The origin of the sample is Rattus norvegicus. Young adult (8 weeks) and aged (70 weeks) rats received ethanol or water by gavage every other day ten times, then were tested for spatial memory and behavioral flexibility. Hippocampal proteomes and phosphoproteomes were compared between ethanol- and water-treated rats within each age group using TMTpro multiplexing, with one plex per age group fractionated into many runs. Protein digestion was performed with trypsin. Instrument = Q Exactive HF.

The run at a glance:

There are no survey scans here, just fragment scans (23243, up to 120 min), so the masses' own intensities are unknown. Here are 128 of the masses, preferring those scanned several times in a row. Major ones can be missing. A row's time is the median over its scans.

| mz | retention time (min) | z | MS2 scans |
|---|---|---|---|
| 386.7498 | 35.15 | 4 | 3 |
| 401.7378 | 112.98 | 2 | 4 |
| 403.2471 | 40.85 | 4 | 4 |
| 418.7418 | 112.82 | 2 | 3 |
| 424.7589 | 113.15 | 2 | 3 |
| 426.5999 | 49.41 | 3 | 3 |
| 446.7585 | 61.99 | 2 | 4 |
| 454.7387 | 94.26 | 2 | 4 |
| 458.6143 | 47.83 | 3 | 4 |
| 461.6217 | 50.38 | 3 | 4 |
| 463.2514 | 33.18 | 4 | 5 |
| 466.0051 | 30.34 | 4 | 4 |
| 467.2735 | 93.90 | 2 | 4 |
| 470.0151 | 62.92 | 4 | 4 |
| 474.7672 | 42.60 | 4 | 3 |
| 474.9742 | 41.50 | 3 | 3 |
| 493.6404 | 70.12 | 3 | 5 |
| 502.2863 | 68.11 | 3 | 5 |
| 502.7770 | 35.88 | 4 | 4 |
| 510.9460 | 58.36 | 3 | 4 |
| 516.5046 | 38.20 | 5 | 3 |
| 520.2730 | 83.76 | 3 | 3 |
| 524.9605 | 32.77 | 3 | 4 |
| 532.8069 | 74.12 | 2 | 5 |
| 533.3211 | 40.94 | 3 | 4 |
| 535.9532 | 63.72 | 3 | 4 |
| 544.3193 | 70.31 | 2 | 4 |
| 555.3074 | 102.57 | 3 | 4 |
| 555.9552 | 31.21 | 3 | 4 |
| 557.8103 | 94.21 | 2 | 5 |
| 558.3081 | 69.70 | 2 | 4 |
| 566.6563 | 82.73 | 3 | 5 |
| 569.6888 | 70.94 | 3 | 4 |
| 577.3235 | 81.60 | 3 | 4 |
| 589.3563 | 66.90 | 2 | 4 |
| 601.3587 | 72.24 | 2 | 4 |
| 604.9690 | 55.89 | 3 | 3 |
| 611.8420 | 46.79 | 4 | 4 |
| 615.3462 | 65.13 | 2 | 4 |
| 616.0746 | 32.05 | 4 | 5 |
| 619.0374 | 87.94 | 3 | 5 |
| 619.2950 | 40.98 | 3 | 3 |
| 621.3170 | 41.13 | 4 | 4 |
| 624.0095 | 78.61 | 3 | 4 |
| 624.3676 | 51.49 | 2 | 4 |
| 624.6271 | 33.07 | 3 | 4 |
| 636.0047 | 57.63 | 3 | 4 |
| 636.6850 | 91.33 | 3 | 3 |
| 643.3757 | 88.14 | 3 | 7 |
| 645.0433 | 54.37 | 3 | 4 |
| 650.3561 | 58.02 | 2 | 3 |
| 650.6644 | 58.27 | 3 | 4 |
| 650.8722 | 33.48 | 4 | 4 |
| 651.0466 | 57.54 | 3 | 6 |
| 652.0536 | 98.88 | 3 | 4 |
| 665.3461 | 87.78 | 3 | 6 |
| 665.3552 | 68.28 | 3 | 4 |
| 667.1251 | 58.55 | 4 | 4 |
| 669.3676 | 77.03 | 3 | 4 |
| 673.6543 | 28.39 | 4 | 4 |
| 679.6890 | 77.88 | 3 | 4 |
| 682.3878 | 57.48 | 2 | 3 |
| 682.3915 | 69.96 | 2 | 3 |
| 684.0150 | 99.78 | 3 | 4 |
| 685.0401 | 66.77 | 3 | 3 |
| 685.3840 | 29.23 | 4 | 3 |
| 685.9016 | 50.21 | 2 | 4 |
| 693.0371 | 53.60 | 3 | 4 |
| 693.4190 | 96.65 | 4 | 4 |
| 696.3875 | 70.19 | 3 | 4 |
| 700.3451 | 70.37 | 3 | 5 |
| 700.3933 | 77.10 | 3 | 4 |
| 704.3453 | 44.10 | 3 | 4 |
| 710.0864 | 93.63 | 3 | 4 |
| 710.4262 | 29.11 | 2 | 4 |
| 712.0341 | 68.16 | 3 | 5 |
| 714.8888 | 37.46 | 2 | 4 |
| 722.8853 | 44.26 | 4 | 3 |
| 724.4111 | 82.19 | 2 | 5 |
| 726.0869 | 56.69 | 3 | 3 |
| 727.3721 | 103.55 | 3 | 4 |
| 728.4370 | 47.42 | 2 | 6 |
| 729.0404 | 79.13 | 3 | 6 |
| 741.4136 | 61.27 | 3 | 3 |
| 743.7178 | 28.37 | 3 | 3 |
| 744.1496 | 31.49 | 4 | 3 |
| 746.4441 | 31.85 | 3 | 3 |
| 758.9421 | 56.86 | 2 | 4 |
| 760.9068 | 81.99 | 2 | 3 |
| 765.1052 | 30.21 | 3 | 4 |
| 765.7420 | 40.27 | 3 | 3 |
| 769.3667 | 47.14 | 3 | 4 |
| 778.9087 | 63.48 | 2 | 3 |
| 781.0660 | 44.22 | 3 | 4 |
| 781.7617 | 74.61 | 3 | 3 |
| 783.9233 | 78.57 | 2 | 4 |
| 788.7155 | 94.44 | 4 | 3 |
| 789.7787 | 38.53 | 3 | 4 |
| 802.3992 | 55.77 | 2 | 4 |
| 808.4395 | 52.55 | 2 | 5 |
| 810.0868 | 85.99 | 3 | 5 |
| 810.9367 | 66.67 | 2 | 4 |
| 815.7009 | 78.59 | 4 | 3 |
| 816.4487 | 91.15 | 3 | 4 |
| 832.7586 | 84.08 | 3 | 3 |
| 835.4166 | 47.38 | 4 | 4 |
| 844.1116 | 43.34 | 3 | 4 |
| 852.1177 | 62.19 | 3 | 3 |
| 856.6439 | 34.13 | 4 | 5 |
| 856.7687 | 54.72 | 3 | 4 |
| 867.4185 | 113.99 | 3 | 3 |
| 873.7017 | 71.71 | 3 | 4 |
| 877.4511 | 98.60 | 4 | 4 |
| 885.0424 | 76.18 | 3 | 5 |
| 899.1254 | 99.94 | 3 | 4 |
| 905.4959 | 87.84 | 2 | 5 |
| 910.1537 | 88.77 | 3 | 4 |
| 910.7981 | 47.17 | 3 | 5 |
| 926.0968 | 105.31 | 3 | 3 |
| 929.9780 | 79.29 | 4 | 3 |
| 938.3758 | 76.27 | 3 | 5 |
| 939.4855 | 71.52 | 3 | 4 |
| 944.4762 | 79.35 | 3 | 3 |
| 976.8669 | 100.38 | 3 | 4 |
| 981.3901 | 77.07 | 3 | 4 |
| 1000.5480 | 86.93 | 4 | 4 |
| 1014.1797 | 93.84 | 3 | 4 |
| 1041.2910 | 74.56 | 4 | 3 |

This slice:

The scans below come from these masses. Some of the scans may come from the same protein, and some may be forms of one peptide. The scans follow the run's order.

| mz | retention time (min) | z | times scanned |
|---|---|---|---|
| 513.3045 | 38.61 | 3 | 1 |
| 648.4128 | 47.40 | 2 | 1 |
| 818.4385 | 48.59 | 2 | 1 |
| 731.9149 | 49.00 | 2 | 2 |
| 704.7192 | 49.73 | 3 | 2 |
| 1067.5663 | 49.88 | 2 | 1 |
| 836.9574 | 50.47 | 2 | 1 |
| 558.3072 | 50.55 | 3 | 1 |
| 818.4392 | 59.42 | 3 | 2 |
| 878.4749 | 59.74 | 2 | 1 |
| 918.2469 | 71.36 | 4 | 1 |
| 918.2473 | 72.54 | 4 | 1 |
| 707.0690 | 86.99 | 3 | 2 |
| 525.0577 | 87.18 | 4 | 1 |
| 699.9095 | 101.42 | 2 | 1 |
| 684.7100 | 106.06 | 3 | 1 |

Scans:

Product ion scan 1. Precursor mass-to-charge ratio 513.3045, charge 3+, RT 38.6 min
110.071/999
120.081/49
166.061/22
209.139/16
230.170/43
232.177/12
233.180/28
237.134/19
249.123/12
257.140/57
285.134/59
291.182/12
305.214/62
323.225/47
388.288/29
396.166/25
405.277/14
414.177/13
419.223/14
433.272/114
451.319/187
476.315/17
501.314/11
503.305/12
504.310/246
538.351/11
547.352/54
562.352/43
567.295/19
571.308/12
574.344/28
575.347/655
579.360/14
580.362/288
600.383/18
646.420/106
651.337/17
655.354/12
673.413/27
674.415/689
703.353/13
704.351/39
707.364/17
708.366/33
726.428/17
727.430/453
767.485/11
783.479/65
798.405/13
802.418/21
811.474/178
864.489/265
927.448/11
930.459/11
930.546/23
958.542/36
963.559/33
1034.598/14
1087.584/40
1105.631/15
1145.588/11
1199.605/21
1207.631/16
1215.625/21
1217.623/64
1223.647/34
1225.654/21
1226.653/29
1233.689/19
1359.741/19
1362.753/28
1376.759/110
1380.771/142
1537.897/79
Ranked matches:
#1 [+304.2071]-QAAVHFEK[+304.2071] (confident, 99%)
Ions assigned: {"imm H": 110.071, "imm F": 120.081, "internal VH-CO": 209.139, "internal VH": 237.134, "internal HF-CO": 257.140, "internal HF": 285.134, "whole tag": 305.214, "internal HFE-H2O": 396.166, "a1": 405.277, "internal HFE": 414.177, "b1": 433.272, "y1": 451.319, "a2": 476.315, "b2": 504.310, "a3": 547.352, "y2-H2O": 562.352, "b3": 575.347, "y2": 580.362, "a4": 646.420, "b4": 674.415, "y3": 727.430, "a5": 783.479, "b5": 811.474, "y4": 864.489, "a6": 930.546, "b6": 958.542, "y5": 963.559, "y6": 1034.598, "b7": 1087.584, "y7": 1105.631, "parent": 1537.897}

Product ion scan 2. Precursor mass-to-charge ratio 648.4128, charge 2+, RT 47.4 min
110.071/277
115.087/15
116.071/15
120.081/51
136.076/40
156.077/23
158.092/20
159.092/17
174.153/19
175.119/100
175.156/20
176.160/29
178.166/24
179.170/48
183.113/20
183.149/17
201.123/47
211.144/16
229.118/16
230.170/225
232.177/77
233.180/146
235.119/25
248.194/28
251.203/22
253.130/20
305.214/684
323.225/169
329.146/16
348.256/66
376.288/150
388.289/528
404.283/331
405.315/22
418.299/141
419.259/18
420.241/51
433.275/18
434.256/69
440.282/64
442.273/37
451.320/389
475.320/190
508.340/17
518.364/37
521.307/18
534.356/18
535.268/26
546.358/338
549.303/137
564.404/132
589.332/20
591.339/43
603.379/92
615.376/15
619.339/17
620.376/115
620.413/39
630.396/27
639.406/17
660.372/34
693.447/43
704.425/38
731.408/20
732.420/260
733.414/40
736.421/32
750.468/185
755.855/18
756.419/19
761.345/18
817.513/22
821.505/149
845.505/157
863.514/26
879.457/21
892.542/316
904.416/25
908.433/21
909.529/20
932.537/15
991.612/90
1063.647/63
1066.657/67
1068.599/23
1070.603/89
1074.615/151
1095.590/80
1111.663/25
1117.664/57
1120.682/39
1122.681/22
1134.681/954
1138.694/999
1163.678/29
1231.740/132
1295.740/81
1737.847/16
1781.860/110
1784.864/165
Ranked matches:
#1 [+304.2071]-VAAGELK[+304.2071] (confident, 99%)
Ions assigned: {"whole tag": 305.214, "internal AAGE": 329.146, "a1": 376.288, "b1": 404.283, "y1": 451.320, "b2": 475.320, "a3": 518.364, "b3": 546.358, "y2": 564.404, "b4": 603.379, "parent-H2O^2+": 639.406, "y3": 693.447, "a5": 704.425, "b5": 732.420, "y4": 750.468, "a6": 817.513, "y5": 821.505, "b6": 845.505, "y6": 892.542}

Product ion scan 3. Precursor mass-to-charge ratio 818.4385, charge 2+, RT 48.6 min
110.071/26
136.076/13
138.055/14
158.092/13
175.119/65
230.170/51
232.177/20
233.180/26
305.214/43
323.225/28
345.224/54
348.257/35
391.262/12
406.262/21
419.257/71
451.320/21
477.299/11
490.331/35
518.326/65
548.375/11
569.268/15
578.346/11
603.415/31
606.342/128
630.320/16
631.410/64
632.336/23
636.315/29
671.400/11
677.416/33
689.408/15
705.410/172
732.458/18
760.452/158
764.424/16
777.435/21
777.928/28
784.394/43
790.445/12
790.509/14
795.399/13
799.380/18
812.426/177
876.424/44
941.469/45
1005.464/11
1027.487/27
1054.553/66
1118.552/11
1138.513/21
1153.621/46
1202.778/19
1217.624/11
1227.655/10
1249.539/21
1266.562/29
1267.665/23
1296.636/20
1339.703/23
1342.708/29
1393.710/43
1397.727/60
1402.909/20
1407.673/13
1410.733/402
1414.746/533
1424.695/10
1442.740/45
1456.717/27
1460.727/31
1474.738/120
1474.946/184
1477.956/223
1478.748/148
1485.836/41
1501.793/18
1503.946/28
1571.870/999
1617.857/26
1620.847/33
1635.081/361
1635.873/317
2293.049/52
Ranked matches:
#1 [+304.2071]-NVIEPM[+15.9949]ASEGLR (probable, 90%)
Ions assigned: {"y1-NH3": 158.092, "y1": 175.119, "whole tag": 305.214, "y3": 345.224, "a1": 391.262, "b1": 419.257, "a2": 490.331, "b2": 518.326, "a3": 603.415, "b3": 631.410, "y6": 632.336, "a4": 732.458, "b4": 760.452, "y8-CH4SO": 812.426, "y8": 876.424, "y9-CH4SO": 941.469, "y9": 1005.464, "y10-CH4SO": 1054.553, "y10": 1118.552, "y11-CH4SO": 1153.621, "y11": 1217.624, "b9-CH4SO": 1227.655, "parent": 1635.873}

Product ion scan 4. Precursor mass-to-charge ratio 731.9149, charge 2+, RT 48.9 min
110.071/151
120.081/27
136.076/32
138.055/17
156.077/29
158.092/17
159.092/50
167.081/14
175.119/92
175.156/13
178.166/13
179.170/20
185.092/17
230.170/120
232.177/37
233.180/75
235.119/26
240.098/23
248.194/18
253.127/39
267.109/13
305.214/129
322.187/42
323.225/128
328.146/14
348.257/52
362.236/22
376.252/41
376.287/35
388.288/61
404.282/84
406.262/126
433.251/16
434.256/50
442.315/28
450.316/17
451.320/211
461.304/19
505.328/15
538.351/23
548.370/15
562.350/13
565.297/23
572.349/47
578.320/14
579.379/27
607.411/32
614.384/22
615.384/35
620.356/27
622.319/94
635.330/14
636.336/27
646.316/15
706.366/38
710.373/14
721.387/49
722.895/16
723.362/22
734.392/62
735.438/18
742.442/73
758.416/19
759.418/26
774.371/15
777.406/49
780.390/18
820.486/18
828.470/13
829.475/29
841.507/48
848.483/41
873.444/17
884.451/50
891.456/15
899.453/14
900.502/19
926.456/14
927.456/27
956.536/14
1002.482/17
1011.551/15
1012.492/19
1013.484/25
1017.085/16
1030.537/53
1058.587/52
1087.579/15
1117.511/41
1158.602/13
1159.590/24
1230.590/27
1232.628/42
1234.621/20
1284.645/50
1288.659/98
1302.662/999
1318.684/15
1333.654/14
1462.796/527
Ranked matches:
#1 [+304.2071]-AMDVYQK[+304.2071] (probable, 90%)
Ions assigned: {"imm Y": 136.076, "whole tag": 305.214, "a1": 348.257, "b1": 376.252, "y1": 451.320, "y2-NH3": 562.350, "y2": 579.379, "b3": 622.319, "b4": 721.387, "y3": 742.442, "y4": 841.507, "b5": 884.451, "y5": 956.536, "y6": 1087.579}

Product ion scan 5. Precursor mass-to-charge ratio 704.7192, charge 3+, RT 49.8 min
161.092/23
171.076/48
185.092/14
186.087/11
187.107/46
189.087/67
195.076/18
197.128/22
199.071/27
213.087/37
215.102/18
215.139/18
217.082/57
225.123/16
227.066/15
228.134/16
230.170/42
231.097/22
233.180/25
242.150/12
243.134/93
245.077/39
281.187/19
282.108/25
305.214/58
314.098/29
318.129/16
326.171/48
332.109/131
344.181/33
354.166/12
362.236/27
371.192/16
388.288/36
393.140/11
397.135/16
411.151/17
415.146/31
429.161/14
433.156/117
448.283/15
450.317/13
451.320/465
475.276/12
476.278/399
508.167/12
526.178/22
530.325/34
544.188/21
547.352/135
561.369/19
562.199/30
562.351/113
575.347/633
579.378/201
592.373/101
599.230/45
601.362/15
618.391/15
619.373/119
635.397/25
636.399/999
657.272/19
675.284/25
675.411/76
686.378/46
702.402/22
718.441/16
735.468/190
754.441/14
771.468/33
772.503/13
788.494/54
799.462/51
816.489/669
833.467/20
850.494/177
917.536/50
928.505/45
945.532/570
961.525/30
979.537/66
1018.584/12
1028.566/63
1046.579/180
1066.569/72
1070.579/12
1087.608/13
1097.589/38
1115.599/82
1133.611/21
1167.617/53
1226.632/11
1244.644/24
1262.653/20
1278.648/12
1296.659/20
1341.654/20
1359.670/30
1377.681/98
Ranked matches:
#1 [+304.2071]-GNVQLETSEDVGQK[+304.2071] (confident, 99%)
Ions assigned: {"internal TS-CO": 161.092, "internal TS-H2O": 171.076, "internal GQ": 186.087, "internal DV-CO": 187.107, "internal TS": 189.087, "internal SE-H2O": 199.071, "internal ET-H2O": 213.087, "internal DV": 215.102, "internal LE-CO": 215.139, "internal SE": 217.082, "internal LE-H2O": 225.123, "internal ED-H2O": 227.066, "internal VQ": 228.134, "internal ET": 231.097, "internal QL": 242.150, "internal LE": 243.134, "internal ED": 245.077, "whole tag": 305.214, "internal SED-H2O": 314.098, "internal ETS": 318.129, "internal LET-H2O": 326.171, "internal SED": 332.109, "internal LET": 344.181, "b1": 362.236, "internal QLE": 371.192, "internal TSED": 433.156, "a2": 448.283, "y1": 451.320, "b2": 476.278, "a3": 547.352, "y2-H2O": 561.369, "y2-NH3": 562.351, "b3": 575.347, "y2": 579.378, "y3-H2O": 618.391, "y3-NH3": 619.373, "y3": 636.399, "b4-NH3": 686.378, "y4-NH3": 718.441, "y4": 735.468, "a5": 788.494, "b5-NH3": 799.462, "b5": 816.489, "y5-NH3": 833.467, "y5": 850.494, "a6": 917.536, "b6-NH3": 928.505, "b6": 945.532, "y6-H2O": 961.525, "y6": 979.537, "a7": 1018.584, "b7-H2O": 1028.566, "b7": 1046.579, "y7": 1066.569, "b8-H2O": 1115.599, "b8": 1133.611, "y8": 1167.617, "b9-H2O": 1244.644, "b9": 1262.653, "y9-H2O": 1278.648, "y9": 1296.659, "b10-H2O": 1359.670, "b10": 1377.681}

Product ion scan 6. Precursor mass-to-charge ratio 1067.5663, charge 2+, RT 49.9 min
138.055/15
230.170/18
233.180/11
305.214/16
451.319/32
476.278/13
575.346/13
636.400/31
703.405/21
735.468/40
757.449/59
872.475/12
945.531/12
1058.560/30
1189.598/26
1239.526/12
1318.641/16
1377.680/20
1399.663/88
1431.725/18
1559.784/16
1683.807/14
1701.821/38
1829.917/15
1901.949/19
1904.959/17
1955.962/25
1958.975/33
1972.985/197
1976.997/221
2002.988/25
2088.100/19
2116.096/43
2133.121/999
Relative to scan 5, this peptide measures about 21.98 Da heavier. Shared peaks include scan 5's b2, b3, b6, y1, y3 and y4. Moved by the same mass: that scan's b10 to 1399.663, y5 to 872.475, y8 to 1189.598, y9 to 1318.641.
Ranked matches:
#1 [+304.2071]-GNVQLETSEDVGQK[+304.2071] with a sodium ion in place of a proton (+21.982 Da); the site is not settled (probable, 90%)
Ions assigned: {"whole tag": 305.214, "y1": 451.319, "b2": 476.278, "b3": 575.346, "y3": 636.400, "b4": 703.405, "y4": 735.468, "y5": 872.475, "b6": 945.531, "parent-H2O^2+": 1058.560, "y8": 1189.598, "y9": 1318.641, "b10": 1399.663, "y10": 1431.725, "y11": 1559.784, "b13": 1683.807}

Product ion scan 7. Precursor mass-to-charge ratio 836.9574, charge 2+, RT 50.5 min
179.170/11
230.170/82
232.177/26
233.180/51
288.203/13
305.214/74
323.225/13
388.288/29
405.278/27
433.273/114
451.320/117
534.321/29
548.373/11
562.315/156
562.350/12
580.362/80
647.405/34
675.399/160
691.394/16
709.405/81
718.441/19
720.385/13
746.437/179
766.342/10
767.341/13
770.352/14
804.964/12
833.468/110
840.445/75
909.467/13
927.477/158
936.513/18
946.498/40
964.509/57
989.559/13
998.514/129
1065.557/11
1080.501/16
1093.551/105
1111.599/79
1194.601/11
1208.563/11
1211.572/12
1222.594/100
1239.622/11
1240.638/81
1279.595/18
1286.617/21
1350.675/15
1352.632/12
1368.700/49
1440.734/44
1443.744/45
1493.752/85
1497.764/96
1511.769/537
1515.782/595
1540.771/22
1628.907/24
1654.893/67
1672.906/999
Ranked matches:
#1 [+304.2071]-QELASMEEK[+304.2071] (confident, 99%)
Ions assigned: {"whole tag": 305.214, "a1": 405.278, "b1": 433.273, "y1": 451.320, "a2": 534.321, "b2": 562.315, "y2-H2O": 562.350, "y2": 580.362, "a3": 647.405, "b3": 675.399, "y3-H2O": 691.394, "y3": 709.405, "a4": 718.441, "b4": 746.437, "b5": 833.468, "y4": 840.445, "y5-H2O": 909.467, "y5": 927.477, "a6": 936.513, "b6-H2O": 946.498, "b6": 964.509, "y6": 998.514, "a7": 1065.557, "b7": 1093.551, "y7": 1111.599, "a8": 1194.601, "b8": 1222.594, "y8": 1240.638, "parent": 1672.906}

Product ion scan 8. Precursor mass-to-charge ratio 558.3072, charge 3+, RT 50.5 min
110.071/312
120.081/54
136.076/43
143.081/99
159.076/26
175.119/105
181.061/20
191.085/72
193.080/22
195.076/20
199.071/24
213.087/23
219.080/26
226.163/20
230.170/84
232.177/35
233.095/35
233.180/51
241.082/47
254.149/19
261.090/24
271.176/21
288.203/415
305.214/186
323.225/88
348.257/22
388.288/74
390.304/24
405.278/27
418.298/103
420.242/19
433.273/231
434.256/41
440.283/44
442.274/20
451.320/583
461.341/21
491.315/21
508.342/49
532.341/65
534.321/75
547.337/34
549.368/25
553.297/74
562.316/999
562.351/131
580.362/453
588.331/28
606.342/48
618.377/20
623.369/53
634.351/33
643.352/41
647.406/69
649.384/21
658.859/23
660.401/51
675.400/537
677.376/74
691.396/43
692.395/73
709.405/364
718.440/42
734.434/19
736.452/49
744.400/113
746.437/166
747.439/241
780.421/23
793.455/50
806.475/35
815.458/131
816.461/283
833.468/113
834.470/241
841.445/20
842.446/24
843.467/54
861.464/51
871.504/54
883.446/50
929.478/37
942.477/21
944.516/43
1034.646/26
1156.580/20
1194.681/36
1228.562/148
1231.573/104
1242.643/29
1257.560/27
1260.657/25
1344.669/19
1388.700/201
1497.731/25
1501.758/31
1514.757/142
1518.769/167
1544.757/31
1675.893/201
Same neutral mass as scan 7, at another charge and at about the same time. Shared peaks include that scan's b1, b2, b3, b4, b5, y1, y2 and y3.
Ranked matches:
#1 [+304.2071]-QELASMEEK[+304.2071] (confident, 99%)
Ions assigned: {"internal AS": 159.076, "internal SM-CO": 191.085, "internal SM": 219.080, "y1^2+": 226.163, "internal ME-CO": 233.095, "internal ME": 261.090, "whole tag": 305.214, "a1": 405.278, "b1": 433.273, "y1": 451.320, "a2": 534.321, "b2": 562.316, "y2-H2O": 562.351, "y2": 580.362, "a3": 647.406, "b3": 675.400, "y3-H2O": 691.396, "y3": 709.405, "a4": 718.440, "b4": 746.437, "b5-H2O": 815.458, "b5": 833.468}

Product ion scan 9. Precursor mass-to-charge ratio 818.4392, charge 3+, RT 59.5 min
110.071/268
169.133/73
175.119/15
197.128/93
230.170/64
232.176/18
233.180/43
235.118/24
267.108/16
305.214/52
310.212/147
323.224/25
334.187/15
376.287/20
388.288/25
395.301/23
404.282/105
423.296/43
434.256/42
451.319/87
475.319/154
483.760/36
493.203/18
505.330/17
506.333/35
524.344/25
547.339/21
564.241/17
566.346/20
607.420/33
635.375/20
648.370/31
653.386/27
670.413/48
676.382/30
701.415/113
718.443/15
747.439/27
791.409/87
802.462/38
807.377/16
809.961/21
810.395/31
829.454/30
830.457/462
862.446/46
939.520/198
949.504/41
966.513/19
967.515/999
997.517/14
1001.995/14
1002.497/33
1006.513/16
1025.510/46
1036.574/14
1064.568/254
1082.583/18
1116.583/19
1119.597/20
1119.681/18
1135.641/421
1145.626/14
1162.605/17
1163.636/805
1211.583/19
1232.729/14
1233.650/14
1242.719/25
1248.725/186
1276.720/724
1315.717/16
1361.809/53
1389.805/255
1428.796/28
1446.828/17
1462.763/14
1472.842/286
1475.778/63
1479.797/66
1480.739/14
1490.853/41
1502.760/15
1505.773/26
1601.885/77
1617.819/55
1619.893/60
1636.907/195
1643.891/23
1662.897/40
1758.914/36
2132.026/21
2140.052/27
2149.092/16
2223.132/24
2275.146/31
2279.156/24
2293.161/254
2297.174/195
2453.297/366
Ranked matches:
#1 [+304.2071]-ELEDAYWK[+304.2071]DEDK[+304.2071] (probable, 90%)
Ions assigned: {"whole tag": 305.214, "b1": 434.256, "y1": 451.319, "b2": 547.339, "y2": 566.346, "b3": 676.382, "b4": 791.409, "b5": 862.446, "a6": 997.517, "b11^2+": 1001.995, "b11^2+ M+1": 1002.497, "b6": 1025.510, "b7": 1211.583, "y5": 1242.719, "y6": 1428.796, "b8": 1643.891, "y8": 1662.897, "b9": 1758.914, "parent": 2453.297}

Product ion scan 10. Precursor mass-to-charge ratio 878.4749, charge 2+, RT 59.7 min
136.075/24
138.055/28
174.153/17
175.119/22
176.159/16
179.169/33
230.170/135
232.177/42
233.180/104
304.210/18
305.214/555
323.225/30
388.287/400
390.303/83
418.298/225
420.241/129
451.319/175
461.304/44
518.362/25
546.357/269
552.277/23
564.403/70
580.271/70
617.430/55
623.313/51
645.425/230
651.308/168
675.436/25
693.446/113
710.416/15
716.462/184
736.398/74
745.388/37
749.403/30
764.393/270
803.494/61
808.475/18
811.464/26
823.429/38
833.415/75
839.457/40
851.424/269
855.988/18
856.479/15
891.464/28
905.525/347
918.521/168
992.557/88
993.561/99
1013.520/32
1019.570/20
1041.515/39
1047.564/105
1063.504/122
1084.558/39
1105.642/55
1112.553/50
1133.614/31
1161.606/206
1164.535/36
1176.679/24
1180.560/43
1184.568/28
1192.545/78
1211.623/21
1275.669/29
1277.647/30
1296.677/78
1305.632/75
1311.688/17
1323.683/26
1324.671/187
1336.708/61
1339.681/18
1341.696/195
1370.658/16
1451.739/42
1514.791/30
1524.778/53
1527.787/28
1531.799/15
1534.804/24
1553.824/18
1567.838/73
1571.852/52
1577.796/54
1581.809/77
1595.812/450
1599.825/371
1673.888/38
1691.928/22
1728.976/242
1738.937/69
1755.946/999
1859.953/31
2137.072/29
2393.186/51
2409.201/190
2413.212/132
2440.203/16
Ranked matches:
#1 [+304.2071]-DC[+57.0215]ALSPDELK[+304.2071] (confident, 99%)
Ions assigned: {"whole tag": 305.214, "b1": 420.241, "y1": 451.319, "a2": 552.277, "y2": 564.403, "b2": 580.271, "a3": 623.313, "b3": 651.308, "y3-H2O": 675.436, "y3": 693.446, "a4": 736.398, "b4": 764.393, "y4": 808.475, "a5": 823.429, "b5-H2O": 833.415, "b5": 851.424, "y5": 905.525, "y6": 992.557, "y6 M+1": 993.561, "b7": 1063.504, "y7": 1105.642, "y8": 1176.679, "b8": 1192.545, "b9": 1305.632, "y9": 1336.708, "parent": 1755.946}

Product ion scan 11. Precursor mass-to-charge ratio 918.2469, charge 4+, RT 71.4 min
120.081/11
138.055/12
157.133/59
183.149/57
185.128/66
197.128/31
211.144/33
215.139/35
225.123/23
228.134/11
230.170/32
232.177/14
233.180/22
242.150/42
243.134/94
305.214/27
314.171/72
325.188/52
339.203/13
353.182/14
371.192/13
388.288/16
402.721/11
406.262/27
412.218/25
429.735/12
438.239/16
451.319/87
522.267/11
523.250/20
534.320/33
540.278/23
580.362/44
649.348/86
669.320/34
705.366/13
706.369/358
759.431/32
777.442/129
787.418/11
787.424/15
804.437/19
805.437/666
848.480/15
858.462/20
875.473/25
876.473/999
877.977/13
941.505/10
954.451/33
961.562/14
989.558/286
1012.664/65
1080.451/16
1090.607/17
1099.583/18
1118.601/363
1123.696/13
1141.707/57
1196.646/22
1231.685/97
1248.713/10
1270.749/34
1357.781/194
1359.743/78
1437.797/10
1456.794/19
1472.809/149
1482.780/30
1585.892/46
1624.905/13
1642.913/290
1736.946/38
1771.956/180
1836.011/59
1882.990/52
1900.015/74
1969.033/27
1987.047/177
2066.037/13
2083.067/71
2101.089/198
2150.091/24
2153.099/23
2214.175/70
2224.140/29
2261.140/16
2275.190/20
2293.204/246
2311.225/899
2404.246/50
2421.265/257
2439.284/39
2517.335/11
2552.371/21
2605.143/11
Ranked matches:
#1 [+304.2071]-TQDGVALEIQPLNSQEGLDSEEK[+304.2071]EK[+304.2071] (confident, 99%)
Ions assigned: {"internal AL-CO": 157.133, "internal PL-CO": 183.149, "internal AL": 185.128, "internal PL": 211.144, "internal LE-CO": 215.139, "internal LE-H2O": 225.123, "internal LN": 228.134, "internal IQ": 242.150, "internal LE": 243.134, "whole tag": 305.214, "internal ALE": 314.171, "internal PLN": 325.188, "internal IQP": 339.203, "internal EIQ-H2O": 353.182, "internal EIQ": 371.192, "b1": 406.262, "internal PLNS": 412.218, "y1": 451.319, "b2": 534.320, "internal PLNSQ": 540.278, "y2": 580.362, "b3": 649.348, "internal PLNSQE": 669.320, "b4": 706.369, "a5": 777.442, "b5-H2O": 787.424, "b5": 805.437, "a6": 848.480, "b6-H2O": 858.462, "b6": 876.473, "y11-H2O^2+": 941.505, "a7": 961.562, "b7": 989.558, "y3": 1012.664, "a8": 1090.607, "b8": 1118.601, "y4-H2O": 1123.696, "y4": 1141.707, "b9": 1231.685, "y5": 1270.749, "y6": 1357.781, "b10": 1359.743, "b11": 1456.794, "y7": 1472.809, "y8": 1585.892, "y9-H2O": 1624.905, "y9": 1642.913, "y10": 1771.956, "y11-NH3": 1882.990, "y11": 1900.015, "y12-H2O": 1969.033, "y12": 1987.047, "y13-H2O": 2083.067, "y13": 2101.089, "y14": 2214.175, "y15-H2O": 2293.204, "y15": 2311.225, "y16-H2O": 2421.265, "y16": 2439.284, "y17": 2552.371}

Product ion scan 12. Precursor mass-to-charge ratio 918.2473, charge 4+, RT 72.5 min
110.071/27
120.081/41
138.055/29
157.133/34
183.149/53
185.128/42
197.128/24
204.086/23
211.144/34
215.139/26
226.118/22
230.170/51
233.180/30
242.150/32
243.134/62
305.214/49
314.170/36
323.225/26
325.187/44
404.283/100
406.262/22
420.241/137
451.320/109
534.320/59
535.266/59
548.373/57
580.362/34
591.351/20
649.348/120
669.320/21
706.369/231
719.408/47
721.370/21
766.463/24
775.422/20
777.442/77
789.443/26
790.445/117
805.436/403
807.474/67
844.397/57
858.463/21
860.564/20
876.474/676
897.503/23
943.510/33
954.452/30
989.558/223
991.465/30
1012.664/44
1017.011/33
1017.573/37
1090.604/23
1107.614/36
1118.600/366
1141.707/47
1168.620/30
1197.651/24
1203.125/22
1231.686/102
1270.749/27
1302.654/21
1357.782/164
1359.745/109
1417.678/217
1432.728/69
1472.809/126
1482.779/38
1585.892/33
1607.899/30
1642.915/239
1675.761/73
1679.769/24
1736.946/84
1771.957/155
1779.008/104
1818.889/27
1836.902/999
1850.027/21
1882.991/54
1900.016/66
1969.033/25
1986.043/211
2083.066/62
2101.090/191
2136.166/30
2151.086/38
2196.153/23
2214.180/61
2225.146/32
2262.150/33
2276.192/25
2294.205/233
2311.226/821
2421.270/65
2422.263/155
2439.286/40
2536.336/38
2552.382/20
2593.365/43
The same precursor as scan 11. The peaks in common include that scan's y9, y10, y11, y13, y14, y15, y16 and y17.
Ranked matches:
#1 [+304.2071]-TQDGVALEIQPLNSQEGLDSEEK[+304.2071]EK[+304.2071] (confident, 99%)
Ions assigned: {"internal AL-CO": 157.133, "internal PL-CO": 183.149, "internal AL": 185.128, "internal PL": 211.144, "internal LE-CO": 215.139, "internal QP": 226.118, "internal IQ": 242.150, "internal LE": 243.134, "whole tag": 305.214, "internal ALE": 314.170, "internal PLN": 325.187, "b1": 406.262, "y1": 451.320, "b2": 534.320, "y2": 580.362, "b3": 649.348, "internal PLNSQE": 669.320, "b4": 706.369, "a5": 777.442, "b5": 805.436, "b6-H2O": 858.463, "b6": 876.474, "b7": 989.558, "y3": 1012.664, "a8": 1090.604, "b8": 1118.600, "y4": 1141.707, "b9": 1231.686, "y5": 1270.749, "y6": 1357.782, "b10": 1359.745, "y7": 1472.809, "y8": 1585.892, "y9": 1642.915, "y10": 1771.957, "y11-NH3": 1882.991, "y11": 1900.016, "y12-H2O": 1969.033, "y13-H2O": 2083.066, "y13": 2101.090, "y14-H2O": 2196.153, "y14": 2214.180, "y15-NH3": 2294.205, "y15": 2311.226, "y16-H2O": 2421.270, "y16-NH3": 2422.263, "y16": 2439.286, "y17": 2552.382}
Probable second peptide in the scan: [+304.2071]-DPTVEFPPDLC[+57.0215]SR, 2+, precursor 918.96. Ions: y4 535.266, y7 844.397, y8 991.465, b9 1302.654, y12 1417.678

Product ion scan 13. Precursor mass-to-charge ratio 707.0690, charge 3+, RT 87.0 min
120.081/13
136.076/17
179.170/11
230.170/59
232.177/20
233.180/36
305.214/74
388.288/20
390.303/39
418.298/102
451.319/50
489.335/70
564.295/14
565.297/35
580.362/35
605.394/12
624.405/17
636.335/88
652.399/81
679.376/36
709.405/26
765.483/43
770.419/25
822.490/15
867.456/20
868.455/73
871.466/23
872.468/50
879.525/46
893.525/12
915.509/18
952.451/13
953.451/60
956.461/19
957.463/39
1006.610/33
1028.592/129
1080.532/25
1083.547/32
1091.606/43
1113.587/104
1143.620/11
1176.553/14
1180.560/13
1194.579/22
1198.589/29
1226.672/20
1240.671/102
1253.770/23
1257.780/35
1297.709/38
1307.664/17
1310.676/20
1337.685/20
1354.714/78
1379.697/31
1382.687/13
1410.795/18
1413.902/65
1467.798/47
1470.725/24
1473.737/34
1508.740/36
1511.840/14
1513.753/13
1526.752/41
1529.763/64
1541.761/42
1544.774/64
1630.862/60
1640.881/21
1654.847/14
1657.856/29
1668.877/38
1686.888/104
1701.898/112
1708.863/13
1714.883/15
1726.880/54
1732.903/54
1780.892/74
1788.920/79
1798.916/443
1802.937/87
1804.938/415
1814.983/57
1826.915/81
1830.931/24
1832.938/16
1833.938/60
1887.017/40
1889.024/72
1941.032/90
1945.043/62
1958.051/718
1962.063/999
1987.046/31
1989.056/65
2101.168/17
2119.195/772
Ranked matches:
#1 [+304.2071]-LAYINPDLALEEK[+304.2071], carrying a sodium ion in place of a proton (+21.982 Da) at an undetermined site (probable, 90%)
Ions assigned: {"imm Y": 136.076, "whole tag": 305.214, "a1": 390.303, "b1": 418.298, "y1": 451.319, "b2": 489.335, "y2": 580.362, "a3": 624.405, "b3": 652.399, "y3": 709.405, "b4": 765.483, "y4": 822.490, "b5": 879.525, "y5": 893.525, "y6": 1006.610, "b7": 1113.587, "y7": 1143.620, "b8": 1226.672, "y8": 1240.671, "b9": 1297.709, "y9-NH3": 1337.685, "y9": 1354.714, "b10": 1410.795, "y10": 1467.798, "y11": 1630.862, "a12": 1640.881, "b12": 1668.877, "y12": 1701.898, "parent": 2119.195}

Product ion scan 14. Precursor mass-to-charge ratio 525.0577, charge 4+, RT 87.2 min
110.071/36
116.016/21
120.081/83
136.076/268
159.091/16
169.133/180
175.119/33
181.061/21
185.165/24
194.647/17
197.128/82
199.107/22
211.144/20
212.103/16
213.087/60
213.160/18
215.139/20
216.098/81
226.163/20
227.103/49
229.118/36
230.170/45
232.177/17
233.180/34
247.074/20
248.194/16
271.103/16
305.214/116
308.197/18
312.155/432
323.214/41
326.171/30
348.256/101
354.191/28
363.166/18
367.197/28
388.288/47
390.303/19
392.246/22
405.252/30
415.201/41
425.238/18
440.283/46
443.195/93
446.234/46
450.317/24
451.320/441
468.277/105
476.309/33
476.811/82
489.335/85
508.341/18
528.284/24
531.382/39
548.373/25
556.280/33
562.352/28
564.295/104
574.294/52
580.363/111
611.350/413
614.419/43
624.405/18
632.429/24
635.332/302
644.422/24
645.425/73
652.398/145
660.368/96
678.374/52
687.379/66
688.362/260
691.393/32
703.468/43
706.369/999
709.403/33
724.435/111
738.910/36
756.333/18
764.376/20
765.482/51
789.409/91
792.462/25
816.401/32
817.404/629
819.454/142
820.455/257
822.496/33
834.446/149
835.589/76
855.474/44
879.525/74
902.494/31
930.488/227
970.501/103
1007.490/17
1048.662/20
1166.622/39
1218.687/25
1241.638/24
Against scan 13, this peptide measures about 21.98 Da lighter. The peaks in common include scan 13's b2, b3, b4, b5, y1, y2, y3 and y4. Moved by the same mass: that scan's y8 to 1218.687.
Ranked matches:
#1 [+304.2071]-LAYINPDLALEEK[+304.2071] (confident, 99%)
Ions assigned: {"imm Y": 136.076, "y1^2+": 226.163, "whole tag": 305.214, "a1": 390.303, "y1": 451.320, "b2": 489.335, "y2-H2O": 562.352, "y2": 580.363, "a3": 624.405, "b3": 652.398, "y3-H2O": 691.393, "y3": 709.403, "b4": 765.482, "y4": 822.496, "b5": 879.525, "y8": 1218.687}

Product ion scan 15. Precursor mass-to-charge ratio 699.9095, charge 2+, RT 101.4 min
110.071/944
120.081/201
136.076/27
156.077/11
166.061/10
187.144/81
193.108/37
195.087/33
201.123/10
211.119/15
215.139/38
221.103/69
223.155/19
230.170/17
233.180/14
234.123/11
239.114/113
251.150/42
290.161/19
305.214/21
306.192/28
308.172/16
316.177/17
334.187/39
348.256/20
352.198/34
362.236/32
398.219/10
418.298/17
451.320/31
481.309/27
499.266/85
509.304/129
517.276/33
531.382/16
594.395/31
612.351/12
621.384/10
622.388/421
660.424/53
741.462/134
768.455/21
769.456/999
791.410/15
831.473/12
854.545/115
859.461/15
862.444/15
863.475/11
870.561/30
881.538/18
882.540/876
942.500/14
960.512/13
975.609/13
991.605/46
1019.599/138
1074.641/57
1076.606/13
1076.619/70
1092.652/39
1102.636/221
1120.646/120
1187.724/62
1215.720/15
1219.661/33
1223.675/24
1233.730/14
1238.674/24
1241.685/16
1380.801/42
Ranked matches:
#1 [+304.2071]-GFLFLHTLF (confident, 99%)
Ions assigned: {"imm H": 110.071, "imm F": 120.081, "internal TL-CO": 187.144, "internal HT-CO": 211.119, "internal TL": 215.139, "internal HT-H2O": 221.103, "internal LH-CO": 223.155, "internal HT": 239.114, "internal LH": 251.150, "whole tag": 305.214, "internal LHT-H2O": 334.187, "internal LHT": 352.198, "b1": 362.236, "internal FLH": 398.219, "a2": 481.309, "y4-H2O": 499.266, "b2": 509.304, "y4": 517.276, "a3": 594.395, "y5-H2O": 612.351, "b3": 622.388, "a4": 741.462, "b4": 769.456, "a5": 854.545, "b5": 882.540, "a6": 991.605, "b6": 1019.599, "a7": 1092.652, "b7-H2O": 1102.636, "b7": 1120.646, "b8-H2O": 1215.720, "b8": 1233.730}

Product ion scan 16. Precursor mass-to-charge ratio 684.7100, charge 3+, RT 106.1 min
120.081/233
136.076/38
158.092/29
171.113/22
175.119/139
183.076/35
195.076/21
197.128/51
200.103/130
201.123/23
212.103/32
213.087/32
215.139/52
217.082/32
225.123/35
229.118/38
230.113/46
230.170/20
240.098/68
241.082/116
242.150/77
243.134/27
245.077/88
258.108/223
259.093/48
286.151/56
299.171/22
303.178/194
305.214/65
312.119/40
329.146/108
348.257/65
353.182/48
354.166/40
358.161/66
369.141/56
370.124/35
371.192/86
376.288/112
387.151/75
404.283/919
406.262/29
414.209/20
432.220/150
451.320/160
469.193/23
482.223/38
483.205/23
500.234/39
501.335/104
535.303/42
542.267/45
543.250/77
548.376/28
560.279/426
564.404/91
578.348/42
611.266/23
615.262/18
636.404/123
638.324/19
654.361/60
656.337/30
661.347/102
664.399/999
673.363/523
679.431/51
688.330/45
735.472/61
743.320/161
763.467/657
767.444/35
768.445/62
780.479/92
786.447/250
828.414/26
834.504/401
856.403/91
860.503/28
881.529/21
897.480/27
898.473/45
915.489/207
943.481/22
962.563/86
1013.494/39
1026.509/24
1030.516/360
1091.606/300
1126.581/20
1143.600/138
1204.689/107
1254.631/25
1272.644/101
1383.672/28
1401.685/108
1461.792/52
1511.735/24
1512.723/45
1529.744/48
Ranked matches:
#1 [+304.2071]-TEC[+47.9847]GLLGFVTDLK[+304.2071] (likely, 70%)
Ions assigned: {"imm F": 120.081, "whole tag": 305.214, "b1": 406.262, "y1": 451.320, "b2": 535.303, "y2": 564.404, "y3": 679.431, "b4": 743.320, "y4": 780.479, "a5": 828.414, "b5": 856.403, "b7": 1026.509, "b9-H2O": 1254.631, "b9": 1272.644}

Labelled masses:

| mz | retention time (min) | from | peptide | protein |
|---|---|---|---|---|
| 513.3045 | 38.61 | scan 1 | [+304.2071]-QAAVHFEK[+304.2071] | Stip1 |
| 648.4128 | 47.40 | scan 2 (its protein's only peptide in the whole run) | [+304.2071]-VAAGELK[+304.2071] | Hdac5 (rests on one peptide) |
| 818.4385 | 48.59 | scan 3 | [+304.2071]-NVIEPM[+15.9949]ASEGLR | Atp2b4 |
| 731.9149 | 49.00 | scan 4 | [+304.2071]-AMDVYQK[+304.2071] | Stip1 |
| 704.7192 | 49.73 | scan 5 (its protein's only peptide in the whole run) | [+304.2071]-GNVQLETSEDVGQK[+304.2071] | Itpka (rests on one peptide) |
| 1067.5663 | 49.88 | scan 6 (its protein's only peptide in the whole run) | [+304.2071]-GNVQLETSEDVGQK[+304.2071] with a sodium ion in place of a proton (+21.982 Da) (unlocalised) | Itpka (rests on one peptide) |
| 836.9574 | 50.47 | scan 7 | [+304.2071]-QELASMEEK[+304.2071] | Tmcc2 |
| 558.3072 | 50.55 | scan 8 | [+304.2071]-QELASMEEK[+304.2071] | Tmcc2 |
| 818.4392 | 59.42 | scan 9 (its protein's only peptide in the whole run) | [+304.2071]-ELEDAYWK[+304.2071]DEDK[+304.2071] | Ccdc124 (rests on one peptide) |
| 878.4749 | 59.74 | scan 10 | [+304.2071]-DC[+57.0215]ALSPDELK[+304.2071] | Rhot1 |
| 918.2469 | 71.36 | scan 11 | [+304.2071]-TQDGVALEIQPLNSQEGLDSEEK[+304.2071]EK[+304.2071] | Atp2b4 |
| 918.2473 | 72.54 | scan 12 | [+304.2071]-TQDGVALEIQPLNSQEGLDSEEK[+304.2071]EK[+304.2071] | Atp2b4 |
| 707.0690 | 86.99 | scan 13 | [+304.2071]-LAYINPDLALEEK[+304.2071] with a sodium ion in place of a proton (+21.982 Da) (unlocalised) | Stip1 |
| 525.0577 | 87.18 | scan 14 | [+304.2071]-LAYINPDLALEEK[+304.2071] | Stip1 |
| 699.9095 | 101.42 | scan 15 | [+304.2071]-GFLFLHTLF | Rhot1 |
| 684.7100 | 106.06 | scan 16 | [+304.2071]-TEC[+47.9847]GLLGFVTDLK[+304.2071] (uncertain) | Atp2b4, if the peptide is right |

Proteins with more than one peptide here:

- Scans 1, 4, 13 and 14: 3 peptides of Stress-induced-phosphoprotein 1 (Stip1, O35814). These scans cover residues 265-272, 352-364 and 447-453 of its 543 residues.
- Scans 3, 11 and 12: 2 peptides of Plasma membrane calcium-transporting ATPase 4 (Atp2b4, Q64542). These scans cover residues 315-339 and 625-636 of its 1203 residues. Scan 16 may belong here too.
- Scans 10 and 15: 2 peptides of Mitochondrial Rho GTPase (Rhot1, A1L1L6). These scans cover residues 263-271 and 334-343 of its 631 residues.